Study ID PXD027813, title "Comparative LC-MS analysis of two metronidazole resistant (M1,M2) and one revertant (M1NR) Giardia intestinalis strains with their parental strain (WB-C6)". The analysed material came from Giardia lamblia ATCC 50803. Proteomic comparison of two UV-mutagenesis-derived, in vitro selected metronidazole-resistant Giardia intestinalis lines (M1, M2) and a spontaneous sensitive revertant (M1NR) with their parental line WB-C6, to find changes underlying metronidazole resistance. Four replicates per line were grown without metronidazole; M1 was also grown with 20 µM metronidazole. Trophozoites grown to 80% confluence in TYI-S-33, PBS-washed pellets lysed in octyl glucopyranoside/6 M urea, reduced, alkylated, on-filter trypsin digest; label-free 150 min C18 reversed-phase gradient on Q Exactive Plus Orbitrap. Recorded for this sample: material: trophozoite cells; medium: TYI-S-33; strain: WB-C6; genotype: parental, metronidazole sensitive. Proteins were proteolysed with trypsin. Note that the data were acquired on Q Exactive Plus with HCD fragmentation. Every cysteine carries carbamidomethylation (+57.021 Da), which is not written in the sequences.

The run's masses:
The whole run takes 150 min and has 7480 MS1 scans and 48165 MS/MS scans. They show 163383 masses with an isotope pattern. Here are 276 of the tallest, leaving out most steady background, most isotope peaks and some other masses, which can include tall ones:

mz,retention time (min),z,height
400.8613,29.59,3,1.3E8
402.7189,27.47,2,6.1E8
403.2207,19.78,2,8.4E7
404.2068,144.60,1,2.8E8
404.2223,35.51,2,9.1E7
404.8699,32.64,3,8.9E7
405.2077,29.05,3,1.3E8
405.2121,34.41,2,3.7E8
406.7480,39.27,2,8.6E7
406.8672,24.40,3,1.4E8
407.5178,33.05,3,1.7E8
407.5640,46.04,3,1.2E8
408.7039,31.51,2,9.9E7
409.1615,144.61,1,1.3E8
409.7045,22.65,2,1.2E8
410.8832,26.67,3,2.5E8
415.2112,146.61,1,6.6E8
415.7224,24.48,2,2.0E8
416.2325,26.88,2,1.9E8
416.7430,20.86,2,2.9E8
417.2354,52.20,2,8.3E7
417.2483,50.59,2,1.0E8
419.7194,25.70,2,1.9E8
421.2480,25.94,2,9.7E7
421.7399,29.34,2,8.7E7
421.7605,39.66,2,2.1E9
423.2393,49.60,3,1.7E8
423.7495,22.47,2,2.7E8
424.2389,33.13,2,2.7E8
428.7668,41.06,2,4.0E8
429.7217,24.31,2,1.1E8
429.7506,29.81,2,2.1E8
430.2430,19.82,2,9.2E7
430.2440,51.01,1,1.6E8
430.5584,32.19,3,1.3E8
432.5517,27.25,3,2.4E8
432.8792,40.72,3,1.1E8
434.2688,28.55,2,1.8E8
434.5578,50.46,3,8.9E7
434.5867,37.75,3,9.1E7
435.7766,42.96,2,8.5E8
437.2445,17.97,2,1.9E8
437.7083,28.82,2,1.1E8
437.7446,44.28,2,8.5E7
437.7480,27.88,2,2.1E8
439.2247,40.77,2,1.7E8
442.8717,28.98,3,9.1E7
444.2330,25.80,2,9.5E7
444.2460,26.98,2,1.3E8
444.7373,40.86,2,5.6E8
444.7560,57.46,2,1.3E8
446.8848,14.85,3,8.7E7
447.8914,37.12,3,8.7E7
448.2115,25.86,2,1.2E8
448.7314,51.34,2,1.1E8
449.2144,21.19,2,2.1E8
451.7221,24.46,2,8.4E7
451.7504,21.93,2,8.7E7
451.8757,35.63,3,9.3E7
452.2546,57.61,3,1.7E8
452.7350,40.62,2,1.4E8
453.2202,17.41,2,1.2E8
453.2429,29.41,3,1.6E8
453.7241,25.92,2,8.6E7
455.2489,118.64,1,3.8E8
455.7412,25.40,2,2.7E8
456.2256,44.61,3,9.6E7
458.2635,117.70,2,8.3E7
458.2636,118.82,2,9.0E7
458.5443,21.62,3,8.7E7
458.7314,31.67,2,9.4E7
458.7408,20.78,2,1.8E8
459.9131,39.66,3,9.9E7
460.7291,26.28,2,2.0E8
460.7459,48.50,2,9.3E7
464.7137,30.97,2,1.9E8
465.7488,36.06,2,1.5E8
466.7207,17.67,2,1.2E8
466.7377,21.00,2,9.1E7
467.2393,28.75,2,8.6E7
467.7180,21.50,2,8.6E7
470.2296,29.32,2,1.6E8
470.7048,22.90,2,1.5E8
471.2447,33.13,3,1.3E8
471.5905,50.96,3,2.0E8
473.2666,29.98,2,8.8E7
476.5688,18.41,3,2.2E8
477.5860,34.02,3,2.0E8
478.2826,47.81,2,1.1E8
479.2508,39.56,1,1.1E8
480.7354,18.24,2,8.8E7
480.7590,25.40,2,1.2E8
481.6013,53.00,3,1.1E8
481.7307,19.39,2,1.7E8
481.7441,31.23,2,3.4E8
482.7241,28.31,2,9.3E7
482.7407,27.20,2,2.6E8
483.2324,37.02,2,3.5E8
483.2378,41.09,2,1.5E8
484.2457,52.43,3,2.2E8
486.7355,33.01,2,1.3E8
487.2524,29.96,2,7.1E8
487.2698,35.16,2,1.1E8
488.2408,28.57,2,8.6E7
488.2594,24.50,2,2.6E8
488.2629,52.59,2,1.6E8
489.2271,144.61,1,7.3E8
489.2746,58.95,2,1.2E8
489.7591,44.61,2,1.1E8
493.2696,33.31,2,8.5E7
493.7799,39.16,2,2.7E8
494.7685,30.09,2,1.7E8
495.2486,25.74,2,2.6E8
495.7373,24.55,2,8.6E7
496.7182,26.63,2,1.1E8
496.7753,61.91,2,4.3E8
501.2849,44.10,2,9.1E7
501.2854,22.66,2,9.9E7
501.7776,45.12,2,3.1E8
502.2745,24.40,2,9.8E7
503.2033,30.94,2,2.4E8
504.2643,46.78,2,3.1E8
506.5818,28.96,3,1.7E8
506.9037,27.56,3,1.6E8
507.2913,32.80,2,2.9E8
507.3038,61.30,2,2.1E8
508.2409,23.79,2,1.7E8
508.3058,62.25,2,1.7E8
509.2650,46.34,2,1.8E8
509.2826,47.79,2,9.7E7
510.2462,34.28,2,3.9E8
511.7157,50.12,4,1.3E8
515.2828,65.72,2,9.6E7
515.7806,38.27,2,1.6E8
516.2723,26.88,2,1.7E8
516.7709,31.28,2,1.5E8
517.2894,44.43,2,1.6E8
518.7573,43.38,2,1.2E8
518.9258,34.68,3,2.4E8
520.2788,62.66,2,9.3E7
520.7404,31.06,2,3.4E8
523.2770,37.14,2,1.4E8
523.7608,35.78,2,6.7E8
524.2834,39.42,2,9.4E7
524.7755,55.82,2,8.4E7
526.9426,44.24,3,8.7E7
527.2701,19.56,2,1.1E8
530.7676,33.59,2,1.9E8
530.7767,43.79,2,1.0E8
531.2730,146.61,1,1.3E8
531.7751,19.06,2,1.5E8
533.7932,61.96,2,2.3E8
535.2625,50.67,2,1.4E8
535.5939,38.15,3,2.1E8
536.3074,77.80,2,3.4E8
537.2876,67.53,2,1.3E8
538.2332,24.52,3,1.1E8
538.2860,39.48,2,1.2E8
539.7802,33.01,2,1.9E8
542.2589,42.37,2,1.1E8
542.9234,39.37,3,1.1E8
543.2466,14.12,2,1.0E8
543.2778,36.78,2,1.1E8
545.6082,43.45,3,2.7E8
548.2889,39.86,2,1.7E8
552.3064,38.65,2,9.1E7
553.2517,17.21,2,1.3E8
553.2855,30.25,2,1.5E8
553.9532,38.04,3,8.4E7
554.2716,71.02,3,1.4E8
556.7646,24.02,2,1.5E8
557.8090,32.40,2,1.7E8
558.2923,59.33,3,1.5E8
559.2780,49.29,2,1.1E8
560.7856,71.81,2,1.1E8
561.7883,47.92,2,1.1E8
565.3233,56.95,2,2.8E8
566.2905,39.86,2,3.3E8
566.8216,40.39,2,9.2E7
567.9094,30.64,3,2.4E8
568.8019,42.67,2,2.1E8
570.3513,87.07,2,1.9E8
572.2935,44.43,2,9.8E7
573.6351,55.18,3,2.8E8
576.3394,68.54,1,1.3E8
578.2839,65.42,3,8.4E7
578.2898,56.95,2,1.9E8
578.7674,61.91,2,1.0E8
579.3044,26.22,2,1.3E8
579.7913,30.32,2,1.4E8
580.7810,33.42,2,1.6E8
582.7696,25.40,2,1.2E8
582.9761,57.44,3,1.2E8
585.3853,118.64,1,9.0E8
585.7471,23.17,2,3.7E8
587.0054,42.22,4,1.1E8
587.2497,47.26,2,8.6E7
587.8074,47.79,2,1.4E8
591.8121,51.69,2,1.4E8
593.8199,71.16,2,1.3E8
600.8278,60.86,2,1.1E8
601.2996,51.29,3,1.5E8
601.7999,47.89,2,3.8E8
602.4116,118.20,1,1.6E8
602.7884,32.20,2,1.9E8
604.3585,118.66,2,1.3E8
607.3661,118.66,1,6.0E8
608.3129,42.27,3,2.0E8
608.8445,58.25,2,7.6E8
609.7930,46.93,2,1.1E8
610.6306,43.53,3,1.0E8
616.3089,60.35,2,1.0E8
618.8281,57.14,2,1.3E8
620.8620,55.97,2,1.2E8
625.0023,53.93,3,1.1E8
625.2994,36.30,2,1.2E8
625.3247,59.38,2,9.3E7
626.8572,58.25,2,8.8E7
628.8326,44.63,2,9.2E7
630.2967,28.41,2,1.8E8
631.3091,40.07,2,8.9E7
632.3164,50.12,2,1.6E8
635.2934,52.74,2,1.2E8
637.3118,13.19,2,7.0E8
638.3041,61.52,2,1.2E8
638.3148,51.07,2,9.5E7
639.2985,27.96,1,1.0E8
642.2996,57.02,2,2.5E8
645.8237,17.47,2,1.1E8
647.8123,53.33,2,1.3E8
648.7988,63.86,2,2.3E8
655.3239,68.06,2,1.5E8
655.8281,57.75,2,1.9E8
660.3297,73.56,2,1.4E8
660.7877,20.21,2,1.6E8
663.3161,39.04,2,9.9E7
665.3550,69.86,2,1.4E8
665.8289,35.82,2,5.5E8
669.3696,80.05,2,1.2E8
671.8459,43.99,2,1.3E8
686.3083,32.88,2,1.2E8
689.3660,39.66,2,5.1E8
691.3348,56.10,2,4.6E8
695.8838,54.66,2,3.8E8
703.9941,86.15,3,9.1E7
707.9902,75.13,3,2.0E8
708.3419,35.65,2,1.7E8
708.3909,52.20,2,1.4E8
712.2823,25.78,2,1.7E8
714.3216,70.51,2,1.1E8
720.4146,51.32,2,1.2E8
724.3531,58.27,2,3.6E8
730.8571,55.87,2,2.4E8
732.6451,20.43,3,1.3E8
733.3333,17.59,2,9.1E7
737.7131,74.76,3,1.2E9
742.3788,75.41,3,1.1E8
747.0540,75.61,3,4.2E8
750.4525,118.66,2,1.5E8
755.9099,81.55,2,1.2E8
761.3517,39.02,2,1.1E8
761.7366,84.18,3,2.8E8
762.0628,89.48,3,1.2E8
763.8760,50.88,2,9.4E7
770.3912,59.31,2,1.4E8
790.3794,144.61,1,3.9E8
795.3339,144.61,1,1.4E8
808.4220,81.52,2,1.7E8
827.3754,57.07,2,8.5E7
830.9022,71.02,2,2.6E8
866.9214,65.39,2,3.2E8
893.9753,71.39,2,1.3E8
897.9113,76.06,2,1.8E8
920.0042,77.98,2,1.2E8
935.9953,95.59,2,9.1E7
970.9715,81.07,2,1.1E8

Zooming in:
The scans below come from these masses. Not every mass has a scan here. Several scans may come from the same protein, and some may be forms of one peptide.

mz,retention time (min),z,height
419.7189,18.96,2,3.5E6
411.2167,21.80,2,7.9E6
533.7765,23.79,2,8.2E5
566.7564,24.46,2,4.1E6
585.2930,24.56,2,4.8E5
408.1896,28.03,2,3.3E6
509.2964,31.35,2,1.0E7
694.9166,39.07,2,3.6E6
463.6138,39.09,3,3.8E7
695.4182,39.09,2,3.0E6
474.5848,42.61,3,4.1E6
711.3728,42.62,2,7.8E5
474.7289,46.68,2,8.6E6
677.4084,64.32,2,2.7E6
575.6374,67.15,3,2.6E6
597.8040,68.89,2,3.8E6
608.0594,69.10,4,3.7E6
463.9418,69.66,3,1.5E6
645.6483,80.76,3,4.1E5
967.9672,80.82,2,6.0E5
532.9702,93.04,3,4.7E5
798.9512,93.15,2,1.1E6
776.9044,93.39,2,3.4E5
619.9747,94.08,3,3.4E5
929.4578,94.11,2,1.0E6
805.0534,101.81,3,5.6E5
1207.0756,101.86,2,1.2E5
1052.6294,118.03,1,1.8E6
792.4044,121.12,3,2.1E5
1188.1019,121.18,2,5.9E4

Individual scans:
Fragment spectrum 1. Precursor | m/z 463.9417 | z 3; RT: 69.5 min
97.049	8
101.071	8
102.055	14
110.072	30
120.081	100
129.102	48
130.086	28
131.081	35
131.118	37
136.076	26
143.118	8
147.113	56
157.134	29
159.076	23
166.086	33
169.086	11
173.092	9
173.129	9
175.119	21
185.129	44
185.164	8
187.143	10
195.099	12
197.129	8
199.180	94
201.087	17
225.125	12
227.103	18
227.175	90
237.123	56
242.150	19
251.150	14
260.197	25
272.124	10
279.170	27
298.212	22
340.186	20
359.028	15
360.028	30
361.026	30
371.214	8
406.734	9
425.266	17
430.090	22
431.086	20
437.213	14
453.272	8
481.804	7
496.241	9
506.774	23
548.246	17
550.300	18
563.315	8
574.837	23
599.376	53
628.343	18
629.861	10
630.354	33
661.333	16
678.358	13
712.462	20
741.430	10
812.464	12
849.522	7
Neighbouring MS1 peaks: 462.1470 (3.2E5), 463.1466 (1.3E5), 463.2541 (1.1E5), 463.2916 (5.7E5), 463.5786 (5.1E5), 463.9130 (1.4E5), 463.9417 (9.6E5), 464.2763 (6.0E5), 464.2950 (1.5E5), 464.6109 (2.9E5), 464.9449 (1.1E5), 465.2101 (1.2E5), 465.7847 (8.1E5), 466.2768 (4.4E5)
Peak assignments: 101.071: immonium Q; 102.055: immonium E; 110.072: immonium H; 129.102: y1-H2O; 130.086: y1-NH3; 147.113: y1; 187.143: y3^2; 225.125: b2-NH3; 242.150: b2; 260.197: y2; 340.186: internal IPE; 425.266: y7^2; 437.213: internal GELH; 453.272: internal IPEI; 481.804: y8^2; 574.837: y10^2; 599.376: y5; 629.861: y11-H2O^2; 630.354: y11-NH3^2; 661.333: b6-NH3; 678.358: b6; 712.462: y6; 849.522: y7
Top hit: LQGELHIPEIIK
Assignment confidence: very high
From: Serine/threonine-protein phosphatase 2A 55 kDa regulatory subunit B (GL50803_004079, A8BD05)

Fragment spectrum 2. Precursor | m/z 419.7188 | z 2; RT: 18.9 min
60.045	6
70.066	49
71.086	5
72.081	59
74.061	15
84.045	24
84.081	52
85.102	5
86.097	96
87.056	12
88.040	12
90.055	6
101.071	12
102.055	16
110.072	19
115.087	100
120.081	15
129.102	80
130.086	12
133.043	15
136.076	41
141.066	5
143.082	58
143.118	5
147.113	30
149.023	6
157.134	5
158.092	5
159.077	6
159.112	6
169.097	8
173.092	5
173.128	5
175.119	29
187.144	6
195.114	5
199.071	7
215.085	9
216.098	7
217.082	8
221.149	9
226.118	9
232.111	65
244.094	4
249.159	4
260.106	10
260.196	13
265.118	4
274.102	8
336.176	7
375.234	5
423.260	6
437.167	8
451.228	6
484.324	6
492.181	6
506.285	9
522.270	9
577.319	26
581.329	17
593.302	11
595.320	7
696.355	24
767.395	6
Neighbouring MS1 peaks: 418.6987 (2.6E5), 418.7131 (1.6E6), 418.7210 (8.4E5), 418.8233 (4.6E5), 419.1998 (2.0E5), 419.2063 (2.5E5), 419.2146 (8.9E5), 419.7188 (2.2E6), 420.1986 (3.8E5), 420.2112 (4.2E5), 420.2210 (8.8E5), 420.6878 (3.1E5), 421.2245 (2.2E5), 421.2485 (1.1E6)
Peak assignments: 74.061: immonium T; 84.081: immonium K-NH3; 86.097: immonium L/I; 88.040: immonium D; 115.087: a2; 129.102: y1-H2O; 130.086: y1-NH3; 136.076: immonium Y; 143.082: b2; 147.113: y1; 244.094: internal ADG; 260.196: y2; 274.102: internal DGT; 423.260: y3; 437.167: internal DGTY; 581.329: y5; 696.355: y6; 767.395: y7
Top hit: AADGTYIK
Assignment confidence: very high
From: Ribosomal protein L3 (GL50803_0016525, A8BRZ3)

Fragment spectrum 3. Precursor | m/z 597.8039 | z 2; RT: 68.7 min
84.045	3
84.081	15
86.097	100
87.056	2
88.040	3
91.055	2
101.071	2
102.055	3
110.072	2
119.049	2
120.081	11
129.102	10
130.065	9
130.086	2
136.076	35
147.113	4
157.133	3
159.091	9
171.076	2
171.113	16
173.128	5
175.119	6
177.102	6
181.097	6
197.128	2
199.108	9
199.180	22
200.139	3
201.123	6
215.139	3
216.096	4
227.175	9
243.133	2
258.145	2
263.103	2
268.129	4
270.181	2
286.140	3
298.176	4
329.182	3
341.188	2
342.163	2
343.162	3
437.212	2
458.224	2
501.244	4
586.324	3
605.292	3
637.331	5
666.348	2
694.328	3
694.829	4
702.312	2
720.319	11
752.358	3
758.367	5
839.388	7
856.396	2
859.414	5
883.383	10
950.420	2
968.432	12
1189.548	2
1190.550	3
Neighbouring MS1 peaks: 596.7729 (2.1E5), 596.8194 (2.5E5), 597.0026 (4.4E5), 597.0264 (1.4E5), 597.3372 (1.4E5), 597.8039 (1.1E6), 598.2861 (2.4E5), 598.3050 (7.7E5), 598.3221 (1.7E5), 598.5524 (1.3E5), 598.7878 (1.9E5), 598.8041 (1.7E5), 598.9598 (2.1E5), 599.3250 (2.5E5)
Peak assignments: 84.045: immonium E-H2O; 86.097: immonium L/I; 88.040: immonium D; 102.055: immonium E; 120.081: immonium F; 173.128: internal SL-CO; 175.119: y1; 199.180: a2; 201.123: internal SL; 215.139: internal LE-CO; 227.175: b2; 243.133: internal LE; 263.103: internal FD; 437.212: y3; 637.331: y5; 752.358: y6; 839.388: y7; 950.420: y8-H2O; 968.432: y8
Top hit: LLESDSLFDR
Assignment confidence: very high
From: Serine/threonine-protein phosphatase 2A 55 kDa regulatory subunit B (GL50803_004079, A8BD05)

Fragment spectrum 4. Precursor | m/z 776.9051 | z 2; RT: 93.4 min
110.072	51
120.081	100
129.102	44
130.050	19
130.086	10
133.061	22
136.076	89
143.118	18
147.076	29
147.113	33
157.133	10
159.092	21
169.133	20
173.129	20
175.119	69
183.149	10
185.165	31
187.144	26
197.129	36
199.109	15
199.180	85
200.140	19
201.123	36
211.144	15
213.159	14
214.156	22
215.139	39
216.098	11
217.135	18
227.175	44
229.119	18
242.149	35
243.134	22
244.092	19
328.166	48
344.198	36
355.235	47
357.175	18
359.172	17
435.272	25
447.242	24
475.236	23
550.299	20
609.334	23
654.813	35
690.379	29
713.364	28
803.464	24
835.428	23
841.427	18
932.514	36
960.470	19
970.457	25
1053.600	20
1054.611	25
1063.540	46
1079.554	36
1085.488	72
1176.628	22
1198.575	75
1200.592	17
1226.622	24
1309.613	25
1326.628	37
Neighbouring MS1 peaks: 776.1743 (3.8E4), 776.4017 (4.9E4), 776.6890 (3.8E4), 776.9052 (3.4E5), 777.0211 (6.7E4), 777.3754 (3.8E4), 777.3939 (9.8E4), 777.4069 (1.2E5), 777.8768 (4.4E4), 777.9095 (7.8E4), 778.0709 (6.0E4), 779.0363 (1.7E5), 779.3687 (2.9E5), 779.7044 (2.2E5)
Peak assignments: 120.081: immonium F; 136.076: immonium Y; 175.119: y1; 199.180: a2; 227.175: b2; 355.235: b3; 357.175: internal QLD; 435.272: y3; 550.299: y4; 654.813: y10-H2O^2; 713.364: y5; 841.427: y6; 970.457: y7; 1085.488: y8; 1198.575: y9; 1309.613: y10-NH3; 1326.628: y10
Top hit: LLQLDEQYDLFR
Assignment confidence: very high
From: Putative tRNA (cytidine(32)/guanosine(34)-2'-O)-methyltransferase (GL50803_006055, A8B3D0)

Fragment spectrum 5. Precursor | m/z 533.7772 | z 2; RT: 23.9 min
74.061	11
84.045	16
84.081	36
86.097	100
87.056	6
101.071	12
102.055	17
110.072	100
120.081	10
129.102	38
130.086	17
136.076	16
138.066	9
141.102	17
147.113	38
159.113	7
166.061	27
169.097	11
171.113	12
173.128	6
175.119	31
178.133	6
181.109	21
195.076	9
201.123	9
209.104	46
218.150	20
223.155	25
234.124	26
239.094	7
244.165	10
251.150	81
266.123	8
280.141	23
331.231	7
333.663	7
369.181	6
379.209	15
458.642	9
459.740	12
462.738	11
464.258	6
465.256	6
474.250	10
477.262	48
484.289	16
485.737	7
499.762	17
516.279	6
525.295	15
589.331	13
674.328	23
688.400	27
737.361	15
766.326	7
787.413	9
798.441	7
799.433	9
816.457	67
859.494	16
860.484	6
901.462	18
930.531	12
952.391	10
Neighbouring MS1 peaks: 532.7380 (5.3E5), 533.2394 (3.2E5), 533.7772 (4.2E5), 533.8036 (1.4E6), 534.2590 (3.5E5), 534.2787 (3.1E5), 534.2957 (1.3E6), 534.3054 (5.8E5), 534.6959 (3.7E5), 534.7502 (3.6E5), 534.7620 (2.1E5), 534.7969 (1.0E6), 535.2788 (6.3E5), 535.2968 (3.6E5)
Peak assignments: 84.045: immonium E-H2O; 86.097: immonium L/I; 102.055: immonium E; 110.072: immonium H; 175.119: y1; 280.141: b3; 462.738: y8^2; 464.258: b5; 474.250: y4; 674.328: y6; 787.413: y7
Top hit: AAHIAEPAMR
Assignment confidence: moderate
From: Ribosomal protein L3 (GL50803_0016525, A8BRZ3), if the peptide is right

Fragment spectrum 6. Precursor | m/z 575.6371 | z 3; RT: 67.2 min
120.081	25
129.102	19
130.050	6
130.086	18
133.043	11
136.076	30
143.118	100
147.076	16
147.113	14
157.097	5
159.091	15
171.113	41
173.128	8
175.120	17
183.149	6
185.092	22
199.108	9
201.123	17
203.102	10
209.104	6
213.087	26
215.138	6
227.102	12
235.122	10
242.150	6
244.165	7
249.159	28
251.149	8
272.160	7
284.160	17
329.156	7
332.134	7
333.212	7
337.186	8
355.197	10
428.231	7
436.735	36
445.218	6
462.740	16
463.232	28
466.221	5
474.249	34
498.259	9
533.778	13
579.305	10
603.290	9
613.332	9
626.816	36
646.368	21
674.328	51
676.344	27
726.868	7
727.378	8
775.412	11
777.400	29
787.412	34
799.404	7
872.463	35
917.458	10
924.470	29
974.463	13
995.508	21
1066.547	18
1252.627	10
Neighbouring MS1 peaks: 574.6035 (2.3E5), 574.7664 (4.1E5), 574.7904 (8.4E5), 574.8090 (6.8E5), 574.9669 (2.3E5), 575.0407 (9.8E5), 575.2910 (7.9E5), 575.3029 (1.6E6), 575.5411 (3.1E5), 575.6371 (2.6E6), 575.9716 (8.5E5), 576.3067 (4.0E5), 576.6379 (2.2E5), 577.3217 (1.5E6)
Peak assignments: 143.118: a2; 159.091: immonium W; 171.113: b2; 173.128: internal VT-CO; 175.120: y1; 185.092: internal TT-H2O; 199.108: internal EP-CO; 201.123: internal VT; 203.102: internal TT; 209.104: internal AH; 227.102: internal EP; 244.165: a3; 251.149: internal HI; 272.160: b3; 329.156: y6-NH3^2; 355.197: b4-H2O; 428.231: internal VWAA; 462.740: y8^2; 466.221: internal WAAH; 474.249: y4; 498.259: y9^2; 533.778: y10^2; 603.290: y5; 626.816: y11^2; 674.328: y6; 676.344: y12^2; 726.868: y13^2; 777.400: y14^2; 787.412: y7; 924.470: y8; 995.508: y9; 1066.547: y10; 1252.627: y11
Top hit: AVTTVWAAHIAEPAMR with an M+1 precursor
Assignment confidence: very high
From: Ribosomal protein L3 (GL50803_0016525, A8BRZ3)

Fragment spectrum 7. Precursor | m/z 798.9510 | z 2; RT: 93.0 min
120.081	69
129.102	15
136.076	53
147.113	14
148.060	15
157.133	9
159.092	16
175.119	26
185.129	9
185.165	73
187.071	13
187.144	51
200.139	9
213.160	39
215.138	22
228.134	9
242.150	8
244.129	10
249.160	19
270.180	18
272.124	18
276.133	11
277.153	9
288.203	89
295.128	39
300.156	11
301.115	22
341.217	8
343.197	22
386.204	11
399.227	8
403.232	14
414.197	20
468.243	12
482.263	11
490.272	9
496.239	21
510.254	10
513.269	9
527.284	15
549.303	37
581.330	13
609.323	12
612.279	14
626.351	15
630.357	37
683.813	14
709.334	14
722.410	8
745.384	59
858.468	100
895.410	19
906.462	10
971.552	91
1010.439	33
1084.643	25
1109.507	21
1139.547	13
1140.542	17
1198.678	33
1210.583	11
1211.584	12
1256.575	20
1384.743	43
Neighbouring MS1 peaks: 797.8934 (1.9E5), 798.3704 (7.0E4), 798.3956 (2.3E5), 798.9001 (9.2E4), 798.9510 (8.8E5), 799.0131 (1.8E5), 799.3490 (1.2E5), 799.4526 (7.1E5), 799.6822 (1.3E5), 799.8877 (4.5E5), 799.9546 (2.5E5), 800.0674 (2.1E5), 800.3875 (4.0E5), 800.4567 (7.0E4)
Peak assignments: 175.119: y1; 185.165: a2; 187.071: internal GE; 200.139: internal NL-CO; 213.160: b2; 228.134: internal NL; 270.180: b3; 288.203: y2; 300.156: internal LGE; 301.115: internal GEN; 341.217: internal NLL; 386.204: y3-NH3; 399.227: b4; 403.232: y3; 414.197: internal LGEN; 496.239: b5-NH3; 513.269: b5; 609.323: b6-NH3; 626.351: b6; 630.357: y5; 722.410: b7-NH3; 745.384: y6; 858.468: y7; 971.552: y8; 1084.643: y9; 1198.678: y10; 1384.743: y12
Top hit: VLGENLLLDQVDIR
Assignment confidence: very high
From: Serine/threonine-protein phosphatase 2A 55 kDa regulatory subunit B (GL50803_004079, A8BD05)
Probable second peptide in the scan: TIQFVDWCPTGFK [z=2] - 147.113: y1; 215.138: b2; 343.197: b3; 549.303: y5; 709.334: y6; 895.410: y7; 1010.439: y8; 1109.507: y9; 1256.575: y10

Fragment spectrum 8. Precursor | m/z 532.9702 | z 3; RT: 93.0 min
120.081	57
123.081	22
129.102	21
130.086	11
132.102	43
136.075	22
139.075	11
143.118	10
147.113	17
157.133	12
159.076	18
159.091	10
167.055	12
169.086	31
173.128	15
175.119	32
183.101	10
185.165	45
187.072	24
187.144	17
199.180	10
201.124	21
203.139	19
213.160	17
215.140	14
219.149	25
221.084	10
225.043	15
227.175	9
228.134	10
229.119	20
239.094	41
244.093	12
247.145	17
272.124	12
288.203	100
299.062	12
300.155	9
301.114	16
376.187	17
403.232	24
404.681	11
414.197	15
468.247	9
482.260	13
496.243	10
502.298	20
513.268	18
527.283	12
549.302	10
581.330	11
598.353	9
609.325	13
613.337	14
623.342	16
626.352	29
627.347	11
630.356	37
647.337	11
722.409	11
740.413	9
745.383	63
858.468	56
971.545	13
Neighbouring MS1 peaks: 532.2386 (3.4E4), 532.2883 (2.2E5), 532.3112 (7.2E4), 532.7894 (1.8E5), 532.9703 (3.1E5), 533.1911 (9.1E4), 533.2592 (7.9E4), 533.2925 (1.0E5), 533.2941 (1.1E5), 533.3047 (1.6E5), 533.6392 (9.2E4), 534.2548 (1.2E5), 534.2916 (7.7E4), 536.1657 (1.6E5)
The same neutral mass as scan 7, at another charge and at about the same time. The peaks in common include that scan's b6, y1, y2, y3, y5, y6, y7 and y8.
Peak assignments: 175.119: y1; 185.165: a2; 213.160: b2; 288.203: y2; 300.155: internal LGE; 301.114: internal GEN; 403.232: y3; 414.197: internal LGEN; 496.243: b5-NH3; 502.298: y4; 513.268: b5; 598.353: a6; 609.325: b6-NH3; 613.337: y5-NH3; 626.352: b6; 630.356: y5; 722.409: b7-NH3; 740.413: y13-H2O^2; 745.383: y6; 858.468: y7; 971.545: y8
Top hit: VLGENLLLDQVDIR
Assignment confidence: very high
From: Serine/threonine-protein phosphatase 2A 55 kDa regulatory subunit B (GL50803_004079, A8BD05)

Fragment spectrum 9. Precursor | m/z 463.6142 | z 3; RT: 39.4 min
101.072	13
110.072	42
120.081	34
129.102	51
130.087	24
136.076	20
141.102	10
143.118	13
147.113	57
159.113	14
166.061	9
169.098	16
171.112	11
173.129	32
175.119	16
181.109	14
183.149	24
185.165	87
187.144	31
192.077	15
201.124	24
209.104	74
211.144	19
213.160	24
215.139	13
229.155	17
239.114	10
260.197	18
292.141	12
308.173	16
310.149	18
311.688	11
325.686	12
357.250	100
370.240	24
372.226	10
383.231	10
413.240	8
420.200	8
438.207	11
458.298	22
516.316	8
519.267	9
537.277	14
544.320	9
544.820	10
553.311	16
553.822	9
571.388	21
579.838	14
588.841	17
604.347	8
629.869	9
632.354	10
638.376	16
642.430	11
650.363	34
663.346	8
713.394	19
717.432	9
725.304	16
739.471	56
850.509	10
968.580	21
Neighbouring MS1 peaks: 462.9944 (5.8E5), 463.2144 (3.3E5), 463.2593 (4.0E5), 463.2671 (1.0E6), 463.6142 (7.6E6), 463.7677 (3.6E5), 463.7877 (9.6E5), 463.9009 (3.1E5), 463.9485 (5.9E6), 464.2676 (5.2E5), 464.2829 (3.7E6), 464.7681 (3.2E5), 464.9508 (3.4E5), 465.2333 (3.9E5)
Peak assignments: 101.072: immonium Q; 110.072: immonium H; 129.102: y1-H2O; 130.087: y1-NH3; 141.102: internal PA-CO; 143.118: internal VA-CO; 147.113: y1; 169.098: internal PA; 171.112: internal VA; 181.109: internal AH-CO; 183.149: internal PL-CO; 185.165: a2; 187.144: internal LT-CO; 209.104: internal AH; 211.144: internal PL; 213.160: b2; 215.139: internal LT; 239.114: internal HT; 260.197: y2; 292.141: internal AHT-H2O; 308.173: internal VAH; 310.149: internal AHT; 325.686: b6^2; 357.250: y3; 370.240: y7^2; 383.231: internal PALT; 458.298: y4; 544.320: y10-H2O^2; 544.820: y10-H2O^2 13C; 571.388: y5; 579.838: y11-H2O^2; 588.841: y11^2; 632.354: b6-H2O; 638.376: y12^2; 650.363: b6; 739.471: y7; 850.509: y8-NH3; 968.580: y9
Top hit: IVAHTQPALTPLK
Assignment confidence: very high
From: Ribosomal protein L3 (GL50803_0016525, A8BRZ3)

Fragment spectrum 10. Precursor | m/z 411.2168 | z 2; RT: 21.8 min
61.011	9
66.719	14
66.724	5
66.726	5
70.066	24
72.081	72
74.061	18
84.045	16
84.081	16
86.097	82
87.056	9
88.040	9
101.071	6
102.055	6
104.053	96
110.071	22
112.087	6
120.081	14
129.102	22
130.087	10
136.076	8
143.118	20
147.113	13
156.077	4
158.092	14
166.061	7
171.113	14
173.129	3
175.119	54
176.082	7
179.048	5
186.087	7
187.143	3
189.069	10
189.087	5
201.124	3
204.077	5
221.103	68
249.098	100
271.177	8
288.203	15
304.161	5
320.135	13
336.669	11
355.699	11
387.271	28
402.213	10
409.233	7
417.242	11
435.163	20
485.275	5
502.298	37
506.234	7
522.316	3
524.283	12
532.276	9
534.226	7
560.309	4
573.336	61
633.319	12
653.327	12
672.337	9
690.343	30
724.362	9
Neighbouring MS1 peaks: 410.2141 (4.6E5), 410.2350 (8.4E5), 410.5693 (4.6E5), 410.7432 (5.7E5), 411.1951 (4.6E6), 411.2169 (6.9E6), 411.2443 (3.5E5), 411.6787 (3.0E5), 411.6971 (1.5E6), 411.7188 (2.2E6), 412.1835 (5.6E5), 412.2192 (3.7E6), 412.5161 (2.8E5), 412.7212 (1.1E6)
Peak assignments: 72.081: immonium V; 84.045: a1; 86.097: immonium L/I; 88.040: immonium D; 101.071: immonium Q; 110.071: immonium H; 112.087: immonium R-NH3; 158.092: y1-NH3; 175.119: y1; 221.103: a2; 249.098: b2; 271.177: y2-NH3; 288.203: y2; 320.135: b3; 355.699: y6^2; 387.271: y3; 402.213: prec-H2O^2; 435.163: b4; 485.275: y4-NH3; 502.298: y4; 506.234: a5; 534.226: b5; 573.336: y5
Top hit: [-17.0265]-QHADVIR
Assignment confidence: very high
From: Ribosomal protein L3 (GL50803_0016525, A8BRZ3)

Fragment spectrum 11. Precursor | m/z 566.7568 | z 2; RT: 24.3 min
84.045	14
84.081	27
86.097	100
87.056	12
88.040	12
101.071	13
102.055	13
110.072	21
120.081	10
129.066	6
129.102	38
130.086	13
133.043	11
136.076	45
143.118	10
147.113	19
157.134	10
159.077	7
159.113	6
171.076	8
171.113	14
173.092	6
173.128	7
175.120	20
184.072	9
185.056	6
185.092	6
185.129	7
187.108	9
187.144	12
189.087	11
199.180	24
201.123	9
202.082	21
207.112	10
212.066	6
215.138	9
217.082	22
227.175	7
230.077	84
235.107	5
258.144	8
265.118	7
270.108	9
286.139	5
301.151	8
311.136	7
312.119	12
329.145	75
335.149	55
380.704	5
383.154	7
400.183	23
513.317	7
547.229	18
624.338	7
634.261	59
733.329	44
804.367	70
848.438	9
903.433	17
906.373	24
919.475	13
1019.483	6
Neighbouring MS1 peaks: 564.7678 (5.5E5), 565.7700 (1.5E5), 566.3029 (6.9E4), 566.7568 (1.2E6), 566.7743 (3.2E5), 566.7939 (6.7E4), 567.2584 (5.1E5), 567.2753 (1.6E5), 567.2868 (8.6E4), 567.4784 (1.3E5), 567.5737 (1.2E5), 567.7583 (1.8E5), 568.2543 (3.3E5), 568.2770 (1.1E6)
Peak assignments: 87.056: a1; 88.040: immonium D; 133.043: immonium C(cam); 143.118: internal VA-CO; 159.113: internal VS-CO; 171.113: internal VA; 175.120: y1; 185.092: internal SP; 187.108: internal VS; 202.082: a2; 212.066: b2-H2O; 230.077: b2; 258.144: internal AVS; 286.139: internal DVA; 301.151: a3; 311.136: b3-H2O; 312.119: b3-NH3; 329.145: b3; 335.149: y2; 383.154: b4-NH3; 400.183: b4; 547.229: y4; 634.261: y5; 733.329: y6; 804.367: y7; 903.433: y8
Top hit: NDVAVSPDCR
Assignment confidence: very high
From: Serine/threonine-protein phosphatase 2A 55 kDa regulatory subunit B (GL50803_004079, A8BD05)

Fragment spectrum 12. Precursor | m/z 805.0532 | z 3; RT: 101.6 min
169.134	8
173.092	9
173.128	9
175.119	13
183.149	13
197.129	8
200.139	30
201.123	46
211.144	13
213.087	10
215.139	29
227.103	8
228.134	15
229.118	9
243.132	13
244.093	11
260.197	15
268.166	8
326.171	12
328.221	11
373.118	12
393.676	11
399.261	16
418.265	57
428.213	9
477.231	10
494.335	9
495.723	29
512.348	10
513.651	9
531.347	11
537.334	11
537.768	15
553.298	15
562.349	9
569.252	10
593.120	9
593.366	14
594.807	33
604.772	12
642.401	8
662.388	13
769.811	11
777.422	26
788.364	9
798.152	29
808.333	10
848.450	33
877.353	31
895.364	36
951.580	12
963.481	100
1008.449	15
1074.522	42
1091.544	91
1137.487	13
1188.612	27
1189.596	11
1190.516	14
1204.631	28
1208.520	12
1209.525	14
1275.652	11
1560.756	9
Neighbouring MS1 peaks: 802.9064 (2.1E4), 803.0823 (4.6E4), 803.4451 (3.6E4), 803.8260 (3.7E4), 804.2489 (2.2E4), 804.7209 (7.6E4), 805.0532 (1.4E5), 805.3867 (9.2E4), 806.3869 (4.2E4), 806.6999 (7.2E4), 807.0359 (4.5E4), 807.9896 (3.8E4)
Peak assignments: 200.139: a2; 201.123: y4-NH3^2; 215.139: internal IE-CO; 228.134: b2; 243.132: internal IE; 244.093: internal QD; 260.197: y2; 418.265: y4; 428.213: internal AIQD; 531.347: y5; 537.768: y10-NH3^2; 662.388: y6; 777.422: y7; 808.333: b7; 848.450: y8; 877.353: b8-H2O; 895.364: b8; 963.481: y9; 1008.449: b9; 1074.522: y10-NH3; 1091.544: y10; 1137.487: b10; 1190.516: b11-H2O; 1204.631: y11; 1208.520: b11; 1209.525: b11 13C; 1275.652: y12
Top hit: QVFGDTCSIEAIQDADMISALK with an M+1 precursor
Assignment confidence: very high
From: Serine/threonine-protein phosphatase 2A 55 kDa regulatory subunit B (GL50803_004079, A8BD05)

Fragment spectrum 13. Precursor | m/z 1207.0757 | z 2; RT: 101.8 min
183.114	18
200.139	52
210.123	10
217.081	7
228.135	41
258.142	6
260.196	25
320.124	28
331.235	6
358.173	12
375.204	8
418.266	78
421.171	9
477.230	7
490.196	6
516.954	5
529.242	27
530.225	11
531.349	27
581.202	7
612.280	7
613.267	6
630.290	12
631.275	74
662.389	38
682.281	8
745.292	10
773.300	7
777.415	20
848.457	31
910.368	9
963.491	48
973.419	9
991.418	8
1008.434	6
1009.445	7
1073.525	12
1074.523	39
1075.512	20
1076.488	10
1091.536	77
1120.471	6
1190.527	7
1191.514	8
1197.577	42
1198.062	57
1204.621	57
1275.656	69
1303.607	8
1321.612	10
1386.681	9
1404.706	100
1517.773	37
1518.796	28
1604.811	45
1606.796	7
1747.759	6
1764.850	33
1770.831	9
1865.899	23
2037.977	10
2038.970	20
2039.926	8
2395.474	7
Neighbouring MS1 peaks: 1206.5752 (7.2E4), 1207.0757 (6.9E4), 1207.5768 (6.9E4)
Peak assignments: 200.139: a2; 210.123: b2-H2O; 217.081: internal DT; 228.135: b2; 260.196: y2; 320.124: internal FGD; 331.235: y3; 358.173: b3-NH3; 375.204: b3; 418.266: y4; 421.171: internal FGDT; 490.196: internal CSIE; 529.242: b5-H2O; 530.225: b5-NH3; 531.349: y5; 630.290: b6-H2O; 631.275: b6-NH3; 662.389: y6; 777.415: y7; 848.457: y8; 963.491: y9; 991.418: b9-NH3; 1008.434: b9; 1009.445: b9 13C; 1073.525: y10-H2O; 1074.523: y10-NH3; 1091.536: y10; 1120.471: b10-NH3; 1190.527: b11-H2O; 1191.514: b11-NH3; 1197.577: prec-H2O^2; 1198.062: prec-NH3^2; 1204.621: y11; 1275.656: y12; 1303.607: b12-H2O; 1321.612: b12; 1386.681: y13-H2O; 1404.706: y13; 1517.773: y14; 1604.811: y15; 1764.850: y16; 1865.899: y17; 2037.977: y19; 2038.970: y19 13C
Top hit: QVFGDTCSIEAIQDADMISALK with an M+1 precursor
Assignment confidence: very high
From: Serine/threonine-protein phosphatase 2A 55 kDa regulatory subunit B (GL50803_004079, A8BD05)

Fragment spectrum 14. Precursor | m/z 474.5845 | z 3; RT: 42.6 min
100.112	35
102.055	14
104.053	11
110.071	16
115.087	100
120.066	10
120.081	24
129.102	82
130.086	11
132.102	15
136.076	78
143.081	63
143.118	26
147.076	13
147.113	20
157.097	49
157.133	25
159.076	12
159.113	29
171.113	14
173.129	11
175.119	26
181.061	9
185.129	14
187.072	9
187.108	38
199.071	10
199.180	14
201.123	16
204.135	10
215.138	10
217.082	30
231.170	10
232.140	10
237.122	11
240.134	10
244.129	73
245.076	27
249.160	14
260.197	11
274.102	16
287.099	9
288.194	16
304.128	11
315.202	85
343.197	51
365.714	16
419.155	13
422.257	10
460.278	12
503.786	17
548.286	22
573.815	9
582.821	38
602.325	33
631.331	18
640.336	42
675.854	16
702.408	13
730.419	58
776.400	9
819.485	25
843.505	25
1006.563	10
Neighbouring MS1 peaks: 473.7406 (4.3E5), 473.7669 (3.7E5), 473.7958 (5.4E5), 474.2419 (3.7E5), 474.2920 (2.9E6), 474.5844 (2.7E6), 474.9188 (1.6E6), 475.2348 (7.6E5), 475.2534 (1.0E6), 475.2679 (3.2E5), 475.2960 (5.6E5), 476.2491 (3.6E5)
Compared with scan 2, this peptide measures about 583.31 Da heavier. The peaks in common include scan 2's b2. Moved by the same mass: that scan's y1 to 730.419 (y6 here), y2 to 843.505 (y7 here), y3 to 1006.563 (y8 here).
Peak assignments: 102.055: immonium E; 115.087: a2; 136.076: immonium Y; 143.081: b2; 175.119: y1; 232.140: y2; 274.102: internal DGT; 365.714: y6^2; 422.257: y7^2; 503.786: y8^2; 573.815: y10-H2O^2; 582.821: y10^2; 602.325: y5; 631.331: y11-H2O^2; 640.336: y11^2; 675.854: y12^2; 730.419: y6; 843.505: y7; 1006.563: y8
Top hit: AADGTYIKEQLGR
Assignment confidence: very high
From: Ribosomal protein L3 (GL50803_0016525, A8BRZ3)

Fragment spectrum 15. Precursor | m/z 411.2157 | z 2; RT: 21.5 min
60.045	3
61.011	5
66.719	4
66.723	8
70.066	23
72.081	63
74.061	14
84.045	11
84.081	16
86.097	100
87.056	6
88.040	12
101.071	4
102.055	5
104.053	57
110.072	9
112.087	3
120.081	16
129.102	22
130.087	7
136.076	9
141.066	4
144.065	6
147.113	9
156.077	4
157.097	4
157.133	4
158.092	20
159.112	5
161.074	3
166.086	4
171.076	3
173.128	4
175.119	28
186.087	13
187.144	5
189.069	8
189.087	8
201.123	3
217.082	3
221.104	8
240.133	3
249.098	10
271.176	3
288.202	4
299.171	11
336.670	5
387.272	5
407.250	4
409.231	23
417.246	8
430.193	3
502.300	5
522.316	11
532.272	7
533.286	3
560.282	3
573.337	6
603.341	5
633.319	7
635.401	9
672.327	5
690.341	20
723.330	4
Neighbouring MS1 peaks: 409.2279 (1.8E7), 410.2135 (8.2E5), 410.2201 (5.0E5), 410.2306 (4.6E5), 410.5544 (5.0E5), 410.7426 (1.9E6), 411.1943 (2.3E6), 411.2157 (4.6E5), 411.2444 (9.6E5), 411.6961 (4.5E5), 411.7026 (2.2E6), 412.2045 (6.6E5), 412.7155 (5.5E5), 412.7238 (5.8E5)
Same precursor as scan 10 and at about the same time. Shared peaks include scan 10's b2, y1, y2, y3, y4 and y5.
Peak assignments: 72.081: immonium V; 84.045: a1; 86.097: immonium L/I; 88.040: immonium D; 101.071: immonium Q; 110.072: immonium H; 112.087: immonium R-NH3; 158.092: y1-NH3; 175.119: y1; 221.104: a2; 249.098: b2; 271.176: y2-NH3; 288.202: y2; 387.272: y3; 502.300: y4; 573.337: y5
Top hit: [-17.0265]-QHADVIR
Assignment confidence: high
From: Ribosomal protein L3 (GL50803_0016525, A8BRZ3)

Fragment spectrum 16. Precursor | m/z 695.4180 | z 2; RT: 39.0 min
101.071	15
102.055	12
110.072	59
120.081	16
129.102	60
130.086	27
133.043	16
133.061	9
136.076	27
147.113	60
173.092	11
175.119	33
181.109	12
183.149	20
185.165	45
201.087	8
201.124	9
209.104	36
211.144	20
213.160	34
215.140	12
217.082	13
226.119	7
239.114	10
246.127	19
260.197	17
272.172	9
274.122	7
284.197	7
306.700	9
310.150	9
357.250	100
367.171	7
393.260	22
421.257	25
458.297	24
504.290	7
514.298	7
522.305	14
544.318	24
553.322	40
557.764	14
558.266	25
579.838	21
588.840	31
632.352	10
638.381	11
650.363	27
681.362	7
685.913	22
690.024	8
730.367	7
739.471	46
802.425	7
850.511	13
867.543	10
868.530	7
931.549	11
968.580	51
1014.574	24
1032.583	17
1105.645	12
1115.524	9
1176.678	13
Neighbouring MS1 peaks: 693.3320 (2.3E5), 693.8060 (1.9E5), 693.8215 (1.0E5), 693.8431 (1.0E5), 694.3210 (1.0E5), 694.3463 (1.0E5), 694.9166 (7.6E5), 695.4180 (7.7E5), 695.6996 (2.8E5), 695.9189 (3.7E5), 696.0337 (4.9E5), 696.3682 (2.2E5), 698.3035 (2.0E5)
Peak assignments: 101.071: immonium Q; 110.072: immonium H; 129.102: y1-H2O; 130.086: y1-NH3; 147.113: y1; 181.109: internal AH-CO; 183.149: internal PL-CO; 185.165: a2; 209.104: internal AH; 211.144: internal PL; 213.160: b2; 215.140: internal LT; 226.119: internal QP; 239.114: internal HT; 260.197: y2; 284.197: b3; 310.150: internal AHT; 357.250: y3; 367.171: internal HTQ; 393.260: a4; 421.257: b4; 458.297: y4; 504.290: b5-H2O; 522.305: b5; 544.318: y10-H2O^2; 553.322: y10^2; 579.838: y11-H2O^2; 588.840: y11^2; 632.352: b6-H2O; 638.381: y12^2; 650.363: b6; 685.913: prec-H2O^2; 739.471: y7; 850.511: y8-NH3; 968.580: y9; 1014.574: b10-H2O; 1032.583: b10; 1105.645: y10; 1176.678: y11
Top hit: IVAHTQPALTPLK with an M+1 precursor
Assignment confidence: very high
From: Ribosomal protein L3 (GL50803_0016525, A8BRZ3)

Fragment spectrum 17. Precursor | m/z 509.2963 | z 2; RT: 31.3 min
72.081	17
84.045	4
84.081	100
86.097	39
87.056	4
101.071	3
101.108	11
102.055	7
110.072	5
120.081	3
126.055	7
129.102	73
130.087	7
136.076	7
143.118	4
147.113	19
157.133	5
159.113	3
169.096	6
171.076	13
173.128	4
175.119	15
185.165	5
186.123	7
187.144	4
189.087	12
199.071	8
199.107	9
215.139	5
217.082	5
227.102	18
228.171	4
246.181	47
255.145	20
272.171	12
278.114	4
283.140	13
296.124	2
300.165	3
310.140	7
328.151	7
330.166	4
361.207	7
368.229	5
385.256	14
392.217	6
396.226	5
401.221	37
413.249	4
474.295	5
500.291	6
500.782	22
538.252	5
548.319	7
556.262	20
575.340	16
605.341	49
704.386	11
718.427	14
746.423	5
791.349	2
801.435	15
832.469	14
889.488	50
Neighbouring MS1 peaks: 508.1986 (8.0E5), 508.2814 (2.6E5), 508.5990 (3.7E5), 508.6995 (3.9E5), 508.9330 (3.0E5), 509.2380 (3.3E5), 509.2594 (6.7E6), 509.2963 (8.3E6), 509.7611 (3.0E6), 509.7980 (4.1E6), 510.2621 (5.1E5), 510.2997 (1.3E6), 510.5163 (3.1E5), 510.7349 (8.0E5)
Peak assignments: 84.081: immonium K-NH3; 86.097: immonium L/I; 87.056: immonium N; 101.108: a1; 136.076: immonium Y; 169.096: b2-NH3; 175.119: y1; 186.123: b2; 255.145: y2-NH3; 272.171: y2; 283.140: b3-NH3; 300.165: b3; 368.229: y3-NH3; 385.256: y3; 396.226: b4-NH3; 413.249: b4; 500.291: prec-H2O^2; 500.782: prec-NH3^2; 548.319: y4; 605.341: y5; 718.427: y6; 746.423: b7; 832.469: y7; 889.488: y8
Top hit: KGNLGYLPR
Assignment confidence: very high
From: Ribosomal protein L3 (GL50803_0016525, A8BRZ3)
Probable second peptide in the scan: ESPETIDVK [z=2] - 147.113: y1; 217.082: b2; 246.181: y2; 361.207: y3; 474.295: y4; 575.340: y5; 704.386: y6; 801.435: y7

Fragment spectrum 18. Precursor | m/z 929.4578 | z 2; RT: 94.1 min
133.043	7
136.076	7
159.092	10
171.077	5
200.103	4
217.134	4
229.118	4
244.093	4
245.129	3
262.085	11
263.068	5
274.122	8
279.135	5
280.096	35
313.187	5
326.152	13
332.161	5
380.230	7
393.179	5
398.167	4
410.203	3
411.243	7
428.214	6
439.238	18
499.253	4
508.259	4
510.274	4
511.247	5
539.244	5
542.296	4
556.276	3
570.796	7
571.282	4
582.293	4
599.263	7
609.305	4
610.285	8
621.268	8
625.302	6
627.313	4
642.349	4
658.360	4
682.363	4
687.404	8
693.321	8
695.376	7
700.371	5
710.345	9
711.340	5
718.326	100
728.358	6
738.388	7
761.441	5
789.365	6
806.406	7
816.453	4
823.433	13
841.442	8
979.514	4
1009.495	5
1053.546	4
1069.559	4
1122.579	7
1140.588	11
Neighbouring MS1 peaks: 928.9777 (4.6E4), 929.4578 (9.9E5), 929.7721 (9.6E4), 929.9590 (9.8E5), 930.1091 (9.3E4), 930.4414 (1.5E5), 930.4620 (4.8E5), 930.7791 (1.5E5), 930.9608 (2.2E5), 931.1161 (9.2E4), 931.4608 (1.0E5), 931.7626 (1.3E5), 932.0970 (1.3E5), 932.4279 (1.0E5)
Peak assignments: 133.043: immonium C(cam); 200.103: b2; 229.118: internal ID; 244.093: internal DQ; 262.085: y2-H2O; 274.122: internal IC; 280.096: y2; 313.187: b3; 326.152: internal PPM; 393.179: y3; 410.203: b4-H2O; 428.214: b4; 439.238: internal PPMI; 539.244: b5-NH3; 556.276: b5; 609.305: b6-H2O; 610.285: b6-NH3; 621.268: y5; 627.313: b6; 710.345: b7-H2O; 718.326: y6; 728.358: b7; 789.365: y7; 823.433: b8-H2O; 841.442: b8; 1069.559: b10; 1122.579: b11-H2O; 1140.588: b11
Top hit: QAIDQATIIDAPPMICT
Assignment confidence: very high
From: Ribosomal protein L3 (GL50803_0016525, A8BRZ3)

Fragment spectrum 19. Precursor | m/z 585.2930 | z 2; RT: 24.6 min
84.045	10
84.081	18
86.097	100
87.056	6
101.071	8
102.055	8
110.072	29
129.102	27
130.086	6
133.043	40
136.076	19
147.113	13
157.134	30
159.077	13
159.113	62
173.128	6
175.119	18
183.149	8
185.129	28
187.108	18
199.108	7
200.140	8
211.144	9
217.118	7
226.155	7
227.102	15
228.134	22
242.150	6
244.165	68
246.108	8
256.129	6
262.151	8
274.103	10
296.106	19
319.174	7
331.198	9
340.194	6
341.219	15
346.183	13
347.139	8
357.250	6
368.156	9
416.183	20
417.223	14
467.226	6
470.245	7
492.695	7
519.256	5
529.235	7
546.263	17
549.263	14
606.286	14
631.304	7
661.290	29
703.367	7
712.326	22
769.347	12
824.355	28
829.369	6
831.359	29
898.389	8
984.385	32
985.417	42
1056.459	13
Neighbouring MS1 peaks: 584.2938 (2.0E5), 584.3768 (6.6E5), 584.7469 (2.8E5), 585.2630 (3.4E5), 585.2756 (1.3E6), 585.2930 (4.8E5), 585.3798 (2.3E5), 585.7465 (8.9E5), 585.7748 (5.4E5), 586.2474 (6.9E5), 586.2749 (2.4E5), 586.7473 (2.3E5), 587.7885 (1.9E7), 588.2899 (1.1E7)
Peak assignments: 84.081: immonium K-NH3; 102.055: a1; 110.072: immonium H; 129.102: y1-H2O; 130.086: y1-NH3; 147.113: y1; 217.118: y2-NH3; 331.198: y3; 368.156: b3; 467.226: b4; 470.245: y9^2; 703.367: y7
Top hit: [+42.0106]-STHVVDASPSK
Assignment confidence: moderate
Close rivals: [+42.0106]-STHVVDASSPK [very low]
The order of two neighbouring residues is in doubt.
From: Na+ driven multidrug efflux pump (GL50803_0017326, A8BK77), if the peptide is right
Probable second peptide in the scan: SVCYDEAGNR [z=2] - 175.119: y1; 187.108: b2; 346.183: y3; 347.139: b3; 417.223: y4; 546.263: y5; 661.290: y6; 824.355: y7; 984.385: y8

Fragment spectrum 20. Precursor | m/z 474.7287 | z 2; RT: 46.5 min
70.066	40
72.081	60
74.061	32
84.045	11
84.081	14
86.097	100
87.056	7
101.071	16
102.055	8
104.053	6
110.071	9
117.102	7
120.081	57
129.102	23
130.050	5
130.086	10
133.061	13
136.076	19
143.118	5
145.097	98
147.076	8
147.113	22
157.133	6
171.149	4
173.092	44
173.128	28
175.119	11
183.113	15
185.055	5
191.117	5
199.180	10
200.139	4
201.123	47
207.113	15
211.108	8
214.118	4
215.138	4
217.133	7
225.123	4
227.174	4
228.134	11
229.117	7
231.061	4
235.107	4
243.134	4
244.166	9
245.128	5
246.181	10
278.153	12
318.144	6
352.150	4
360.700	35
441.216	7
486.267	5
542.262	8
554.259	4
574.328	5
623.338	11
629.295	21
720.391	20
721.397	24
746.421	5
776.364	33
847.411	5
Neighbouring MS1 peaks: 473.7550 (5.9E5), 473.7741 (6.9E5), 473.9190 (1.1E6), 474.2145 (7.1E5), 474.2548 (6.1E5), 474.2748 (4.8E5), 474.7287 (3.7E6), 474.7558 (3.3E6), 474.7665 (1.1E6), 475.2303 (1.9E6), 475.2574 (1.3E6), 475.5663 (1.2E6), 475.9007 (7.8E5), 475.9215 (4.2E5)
Peak assignments: 74.061: a1; 84.081: immonium K-NH3; 104.053: immonium M; 120.081: immonium F; 129.102: y1-H2O; 130.086: y1-NH3; 136.076: immonium Y; 145.097: a2; 147.113: y1; 173.092: b2; 278.153: y2; 352.150: internal STY; 441.216: y3; 542.262: y4; 629.295: y5; 776.364: y6
Top hit: TAFSTYMK
Assignment confidence: very high
From: Ribosomal protein L3 (GL50803_0016525, A8BRZ3)

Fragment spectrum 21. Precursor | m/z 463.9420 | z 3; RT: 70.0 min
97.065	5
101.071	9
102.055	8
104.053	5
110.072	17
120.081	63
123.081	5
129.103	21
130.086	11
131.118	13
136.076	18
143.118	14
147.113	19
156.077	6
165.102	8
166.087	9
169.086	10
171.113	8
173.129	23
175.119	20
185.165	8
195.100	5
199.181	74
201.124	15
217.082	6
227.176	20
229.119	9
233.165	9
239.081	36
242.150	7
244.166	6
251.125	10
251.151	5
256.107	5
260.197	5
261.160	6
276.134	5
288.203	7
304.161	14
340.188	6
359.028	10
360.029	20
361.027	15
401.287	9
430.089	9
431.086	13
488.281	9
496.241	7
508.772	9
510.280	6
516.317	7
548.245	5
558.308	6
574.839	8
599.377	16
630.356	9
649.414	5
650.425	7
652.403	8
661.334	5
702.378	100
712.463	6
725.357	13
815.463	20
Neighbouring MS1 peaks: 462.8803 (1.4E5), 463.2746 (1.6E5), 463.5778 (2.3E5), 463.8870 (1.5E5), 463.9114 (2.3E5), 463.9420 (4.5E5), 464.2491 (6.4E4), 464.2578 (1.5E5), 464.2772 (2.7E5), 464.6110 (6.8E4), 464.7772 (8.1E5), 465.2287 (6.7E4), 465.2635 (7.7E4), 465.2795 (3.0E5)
The same precursor as scan 1. The peaks in common include scan 1's b2, y1, y2, y5, y6 and y10^2.
Peak assignments: 101.071: immonium Q; 102.055: immonium E; 110.072: immonium H; 129.103: y1-H2O; 130.086: y1-NH3; 147.113: y1; 242.150: b2; 260.197: y2; 574.839: y10^2; 599.377: y5; 630.356: y11-NH3^2; 661.334: b6-NH3; 712.463: y6
Top hit: LQGELHIPEIIK
Assignment confidence: high
From: Serine/threonine-protein phosphatase 2A 55 kDa regulatory subunit B (GL50803_004079, A8BD05)
Probable second peptide in the scan: LLGEDLLR [z=2] - 175.119: y1; 227.176: b2; 288.203: y2; 401.287: y3; 516.317: y4; 702.378: y6; 815.463: y7

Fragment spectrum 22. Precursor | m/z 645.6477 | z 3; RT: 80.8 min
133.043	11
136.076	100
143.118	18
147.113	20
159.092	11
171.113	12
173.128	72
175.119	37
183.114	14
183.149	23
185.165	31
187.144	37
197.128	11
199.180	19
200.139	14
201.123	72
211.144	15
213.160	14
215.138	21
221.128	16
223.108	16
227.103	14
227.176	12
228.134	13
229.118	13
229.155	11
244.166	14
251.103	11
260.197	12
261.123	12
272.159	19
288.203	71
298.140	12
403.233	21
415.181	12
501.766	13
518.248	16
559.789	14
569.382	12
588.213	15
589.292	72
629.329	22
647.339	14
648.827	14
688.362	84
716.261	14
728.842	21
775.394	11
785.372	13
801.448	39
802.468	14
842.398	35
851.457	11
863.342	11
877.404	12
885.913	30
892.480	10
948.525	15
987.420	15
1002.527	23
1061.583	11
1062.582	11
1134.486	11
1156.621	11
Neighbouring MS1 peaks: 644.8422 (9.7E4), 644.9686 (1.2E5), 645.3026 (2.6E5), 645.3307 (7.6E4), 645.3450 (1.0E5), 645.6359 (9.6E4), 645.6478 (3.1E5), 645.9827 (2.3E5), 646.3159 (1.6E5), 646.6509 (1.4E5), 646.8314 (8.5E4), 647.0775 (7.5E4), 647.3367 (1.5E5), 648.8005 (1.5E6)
Peak assignments: 133.043: immonium C(cam); 143.118: internal VA-CO; 171.113: internal VA; 173.128: a2; 175.119: y1; 183.114: b2-H2O; 185.165: internal LV-CO; 201.123: b2; 213.160: internal LV; 229.118: internal DL; 244.166: a3; 272.159: b3; 288.203: y2; 403.233: y3; 415.181: internal ADDL; 589.292: y5; 688.362: y6; 801.448: y7; 948.525: y8; 987.420: b10; 1134.486: b11
Top hit: SIAPSCAGDQFLVADDLR
Assignment confidence: very high
From: Serine/threonine-protein phosphatase 2A 55 kDa regulatory subunit B (GL50803_004079, A8BD05)

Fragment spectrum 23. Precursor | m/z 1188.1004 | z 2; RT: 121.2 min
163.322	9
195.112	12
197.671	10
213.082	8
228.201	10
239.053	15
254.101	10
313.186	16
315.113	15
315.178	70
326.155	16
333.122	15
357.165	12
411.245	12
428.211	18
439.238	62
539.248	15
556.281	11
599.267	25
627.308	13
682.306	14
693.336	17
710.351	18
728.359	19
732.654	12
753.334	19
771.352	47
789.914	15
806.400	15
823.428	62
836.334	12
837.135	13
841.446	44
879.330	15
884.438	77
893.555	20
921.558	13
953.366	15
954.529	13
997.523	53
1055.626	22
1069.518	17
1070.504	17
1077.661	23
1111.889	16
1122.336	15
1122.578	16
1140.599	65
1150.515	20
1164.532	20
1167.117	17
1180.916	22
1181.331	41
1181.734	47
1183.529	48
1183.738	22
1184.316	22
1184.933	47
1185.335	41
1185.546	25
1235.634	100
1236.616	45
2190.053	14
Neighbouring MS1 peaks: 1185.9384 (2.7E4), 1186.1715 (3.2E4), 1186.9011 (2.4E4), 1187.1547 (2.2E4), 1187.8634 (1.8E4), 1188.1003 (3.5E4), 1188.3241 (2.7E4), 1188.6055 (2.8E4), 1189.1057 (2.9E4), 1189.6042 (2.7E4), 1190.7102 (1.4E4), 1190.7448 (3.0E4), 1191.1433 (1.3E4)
Compared with scan 18, the neutral mass is about 517.29 Da heavier. The peaks in common include scan 18's b3, b4, b5, b6, b7, b8 and b11. Shifted by that mass: scan 18's y6 to 1235.634 (y11 here).
Peak assignments: 313.186: b3; 315.113: internal CTA-H2O; 326.155: internal PPM; 333.122: internal CTA; 428.211: b4; 439.238: internal PPMI; 539.248: b5-NH3; 556.281: b5; 599.267: internal PPMIC; 627.308: b6; 710.351: b7-H2O; 728.359: b7; 823.428: b8-H2O; 841.446: b8; 954.529: b9; 1122.578: b11-H2O; 1140.599: b11; 1235.634: y11
Top hit: QAIDQATIIDAPPMICTAIIGY
Assignment confidence: high
From: Ribosomal protein L3 (GL50803_0016525, A8BRZ3)

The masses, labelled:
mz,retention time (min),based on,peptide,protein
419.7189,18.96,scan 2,AADGTYIK,Ribosomal protein L3 (A8BRZ3)
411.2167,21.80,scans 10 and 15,[-17.0265]-QHADVIR,Ribosomal protein L3 (A8BRZ3)
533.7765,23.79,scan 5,AAHIAEPAMR (uncertain),"Ribosomal protein L3 (A8BRZ3), if the peptide is right"
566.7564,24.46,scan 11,NDVAVSPDCR,Serine/threonine-protein phosphatase 2A 55 kDa regulatory subunit B (A8BD05)
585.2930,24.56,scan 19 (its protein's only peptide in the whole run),[+42.0106]-STHVVDASPSK (uncertain),"Na+ driven multidrug efflux pump (A8BK77), if the peptide is right (rests on one peptide)"
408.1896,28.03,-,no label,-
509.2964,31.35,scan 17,KGNLGYLPR,Ribosomal protein L3 (A8BRZ3)
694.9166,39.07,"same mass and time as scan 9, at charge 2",IVAHTQPALTPLK,Ribosomal protein L3 (A8BRZ3)
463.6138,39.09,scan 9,IVAHTQPALTPLK,Ribosomal protein L3 (A8BRZ3)
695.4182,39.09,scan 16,IVAHTQPALTPLK with an M+1 precursor,Ribosomal protein L3 (A8BRZ3)
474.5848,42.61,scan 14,AADGTYIKEQLGR,Ribosomal protein L3 (A8BRZ3)
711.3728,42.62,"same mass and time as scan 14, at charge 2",AADGTYIKEQLGR,Ribosomal protein L3 (A8BRZ3)
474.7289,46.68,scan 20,TAFSTYMK,Ribosomal protein L3 (A8BRZ3)
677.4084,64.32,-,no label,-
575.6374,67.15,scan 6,AVTTVWAAHIAEPAMR with an M+1 precursor,Ribosomal protein L3 (A8BRZ3)
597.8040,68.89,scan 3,LLESDSLFDR,Serine/threonine-protein phosphatase 2A 55 kDa regulatory subunit B (A8BD05)
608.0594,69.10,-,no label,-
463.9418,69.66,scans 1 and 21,LQGELHIPEIIK,Serine/threonine-protein phosphatase 2A 55 kDa regulatory subunit B (A8BD05)
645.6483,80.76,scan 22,SIAPSCAGDQFLVADDLR,Serine/threonine-protein phosphatase 2A 55 kDa regulatory subunit B (A8BD05)
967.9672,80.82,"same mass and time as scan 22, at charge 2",SIAPSCAGDQFLVADDLR,Serine/threonine-protein phosphatase 2A 55 kDa regulatory subunit B (A8BD05)
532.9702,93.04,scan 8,VLGENLLLDQVDIR,Serine/threonine-protein phosphatase 2A 55 kDa regulatory subunit B (A8BD05)
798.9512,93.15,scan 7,VLGENLLLDQVDIR,Serine/threonine-protein phosphatase 2A 55 kDa regulatory subunit B (A8BD05)
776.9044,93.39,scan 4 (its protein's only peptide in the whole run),LLQLDEQYDLFR,Putative tRNA (cytidine(32)/guanosine(34)-2'-O)-methyltransferase (A8B3D0) (rests on one peptide)
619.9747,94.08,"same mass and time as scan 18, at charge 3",QAIDQATIIDAPPMICT,Ribosomal protein L3 (A8BRZ3)
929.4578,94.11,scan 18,QAIDQATIIDAPPMICT,Ribosomal protein L3 (A8BRZ3)
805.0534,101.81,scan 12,QVFGDTCSIEAIQDADMISALK with an M+1 precursor,Serine/threonine-protein phosphatase 2A 55 kDa regulatory subunit B (A8BD05)
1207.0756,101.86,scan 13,QVFGDTCSIEAIQDADMISALK with an M+1 precursor,Serine/threonine-protein phosphatase 2A 55 kDa regulatory subunit B (A8BD05)
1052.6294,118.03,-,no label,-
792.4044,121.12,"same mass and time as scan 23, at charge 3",QAIDQATIIDAPPMICTAIIGY,Ribosomal protein L3 (A8BRZ3)
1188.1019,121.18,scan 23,QAIDQATIIDAPPMICTAIIGY,Ribosomal protein L3 (A8BRZ3)

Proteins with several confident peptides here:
- Scans 1, 3, 7, 8, 11, 12, 13, 21 and 22: 6 peptides of Serine/threonine-protein phosphatase 2A 55 kDa regulatory subunit B (GL50803_004079, A8BD05). These scans cover residues 15-36, 145-156, 180-197, 343-362 and 429-442 of its 472 residues.
- Scans 2, 6, 9, 10, 14, 15, 16, 17, 18, 20 and 23: 9 peptides of Ribosomal protein L3 (GL50803_0016525, A8BRZ3). These scans cover residues 11-19, 71-92, 101-116, 128-135, 137-149 and 152-171 of its 379 residues. Scan 5 may belong here too.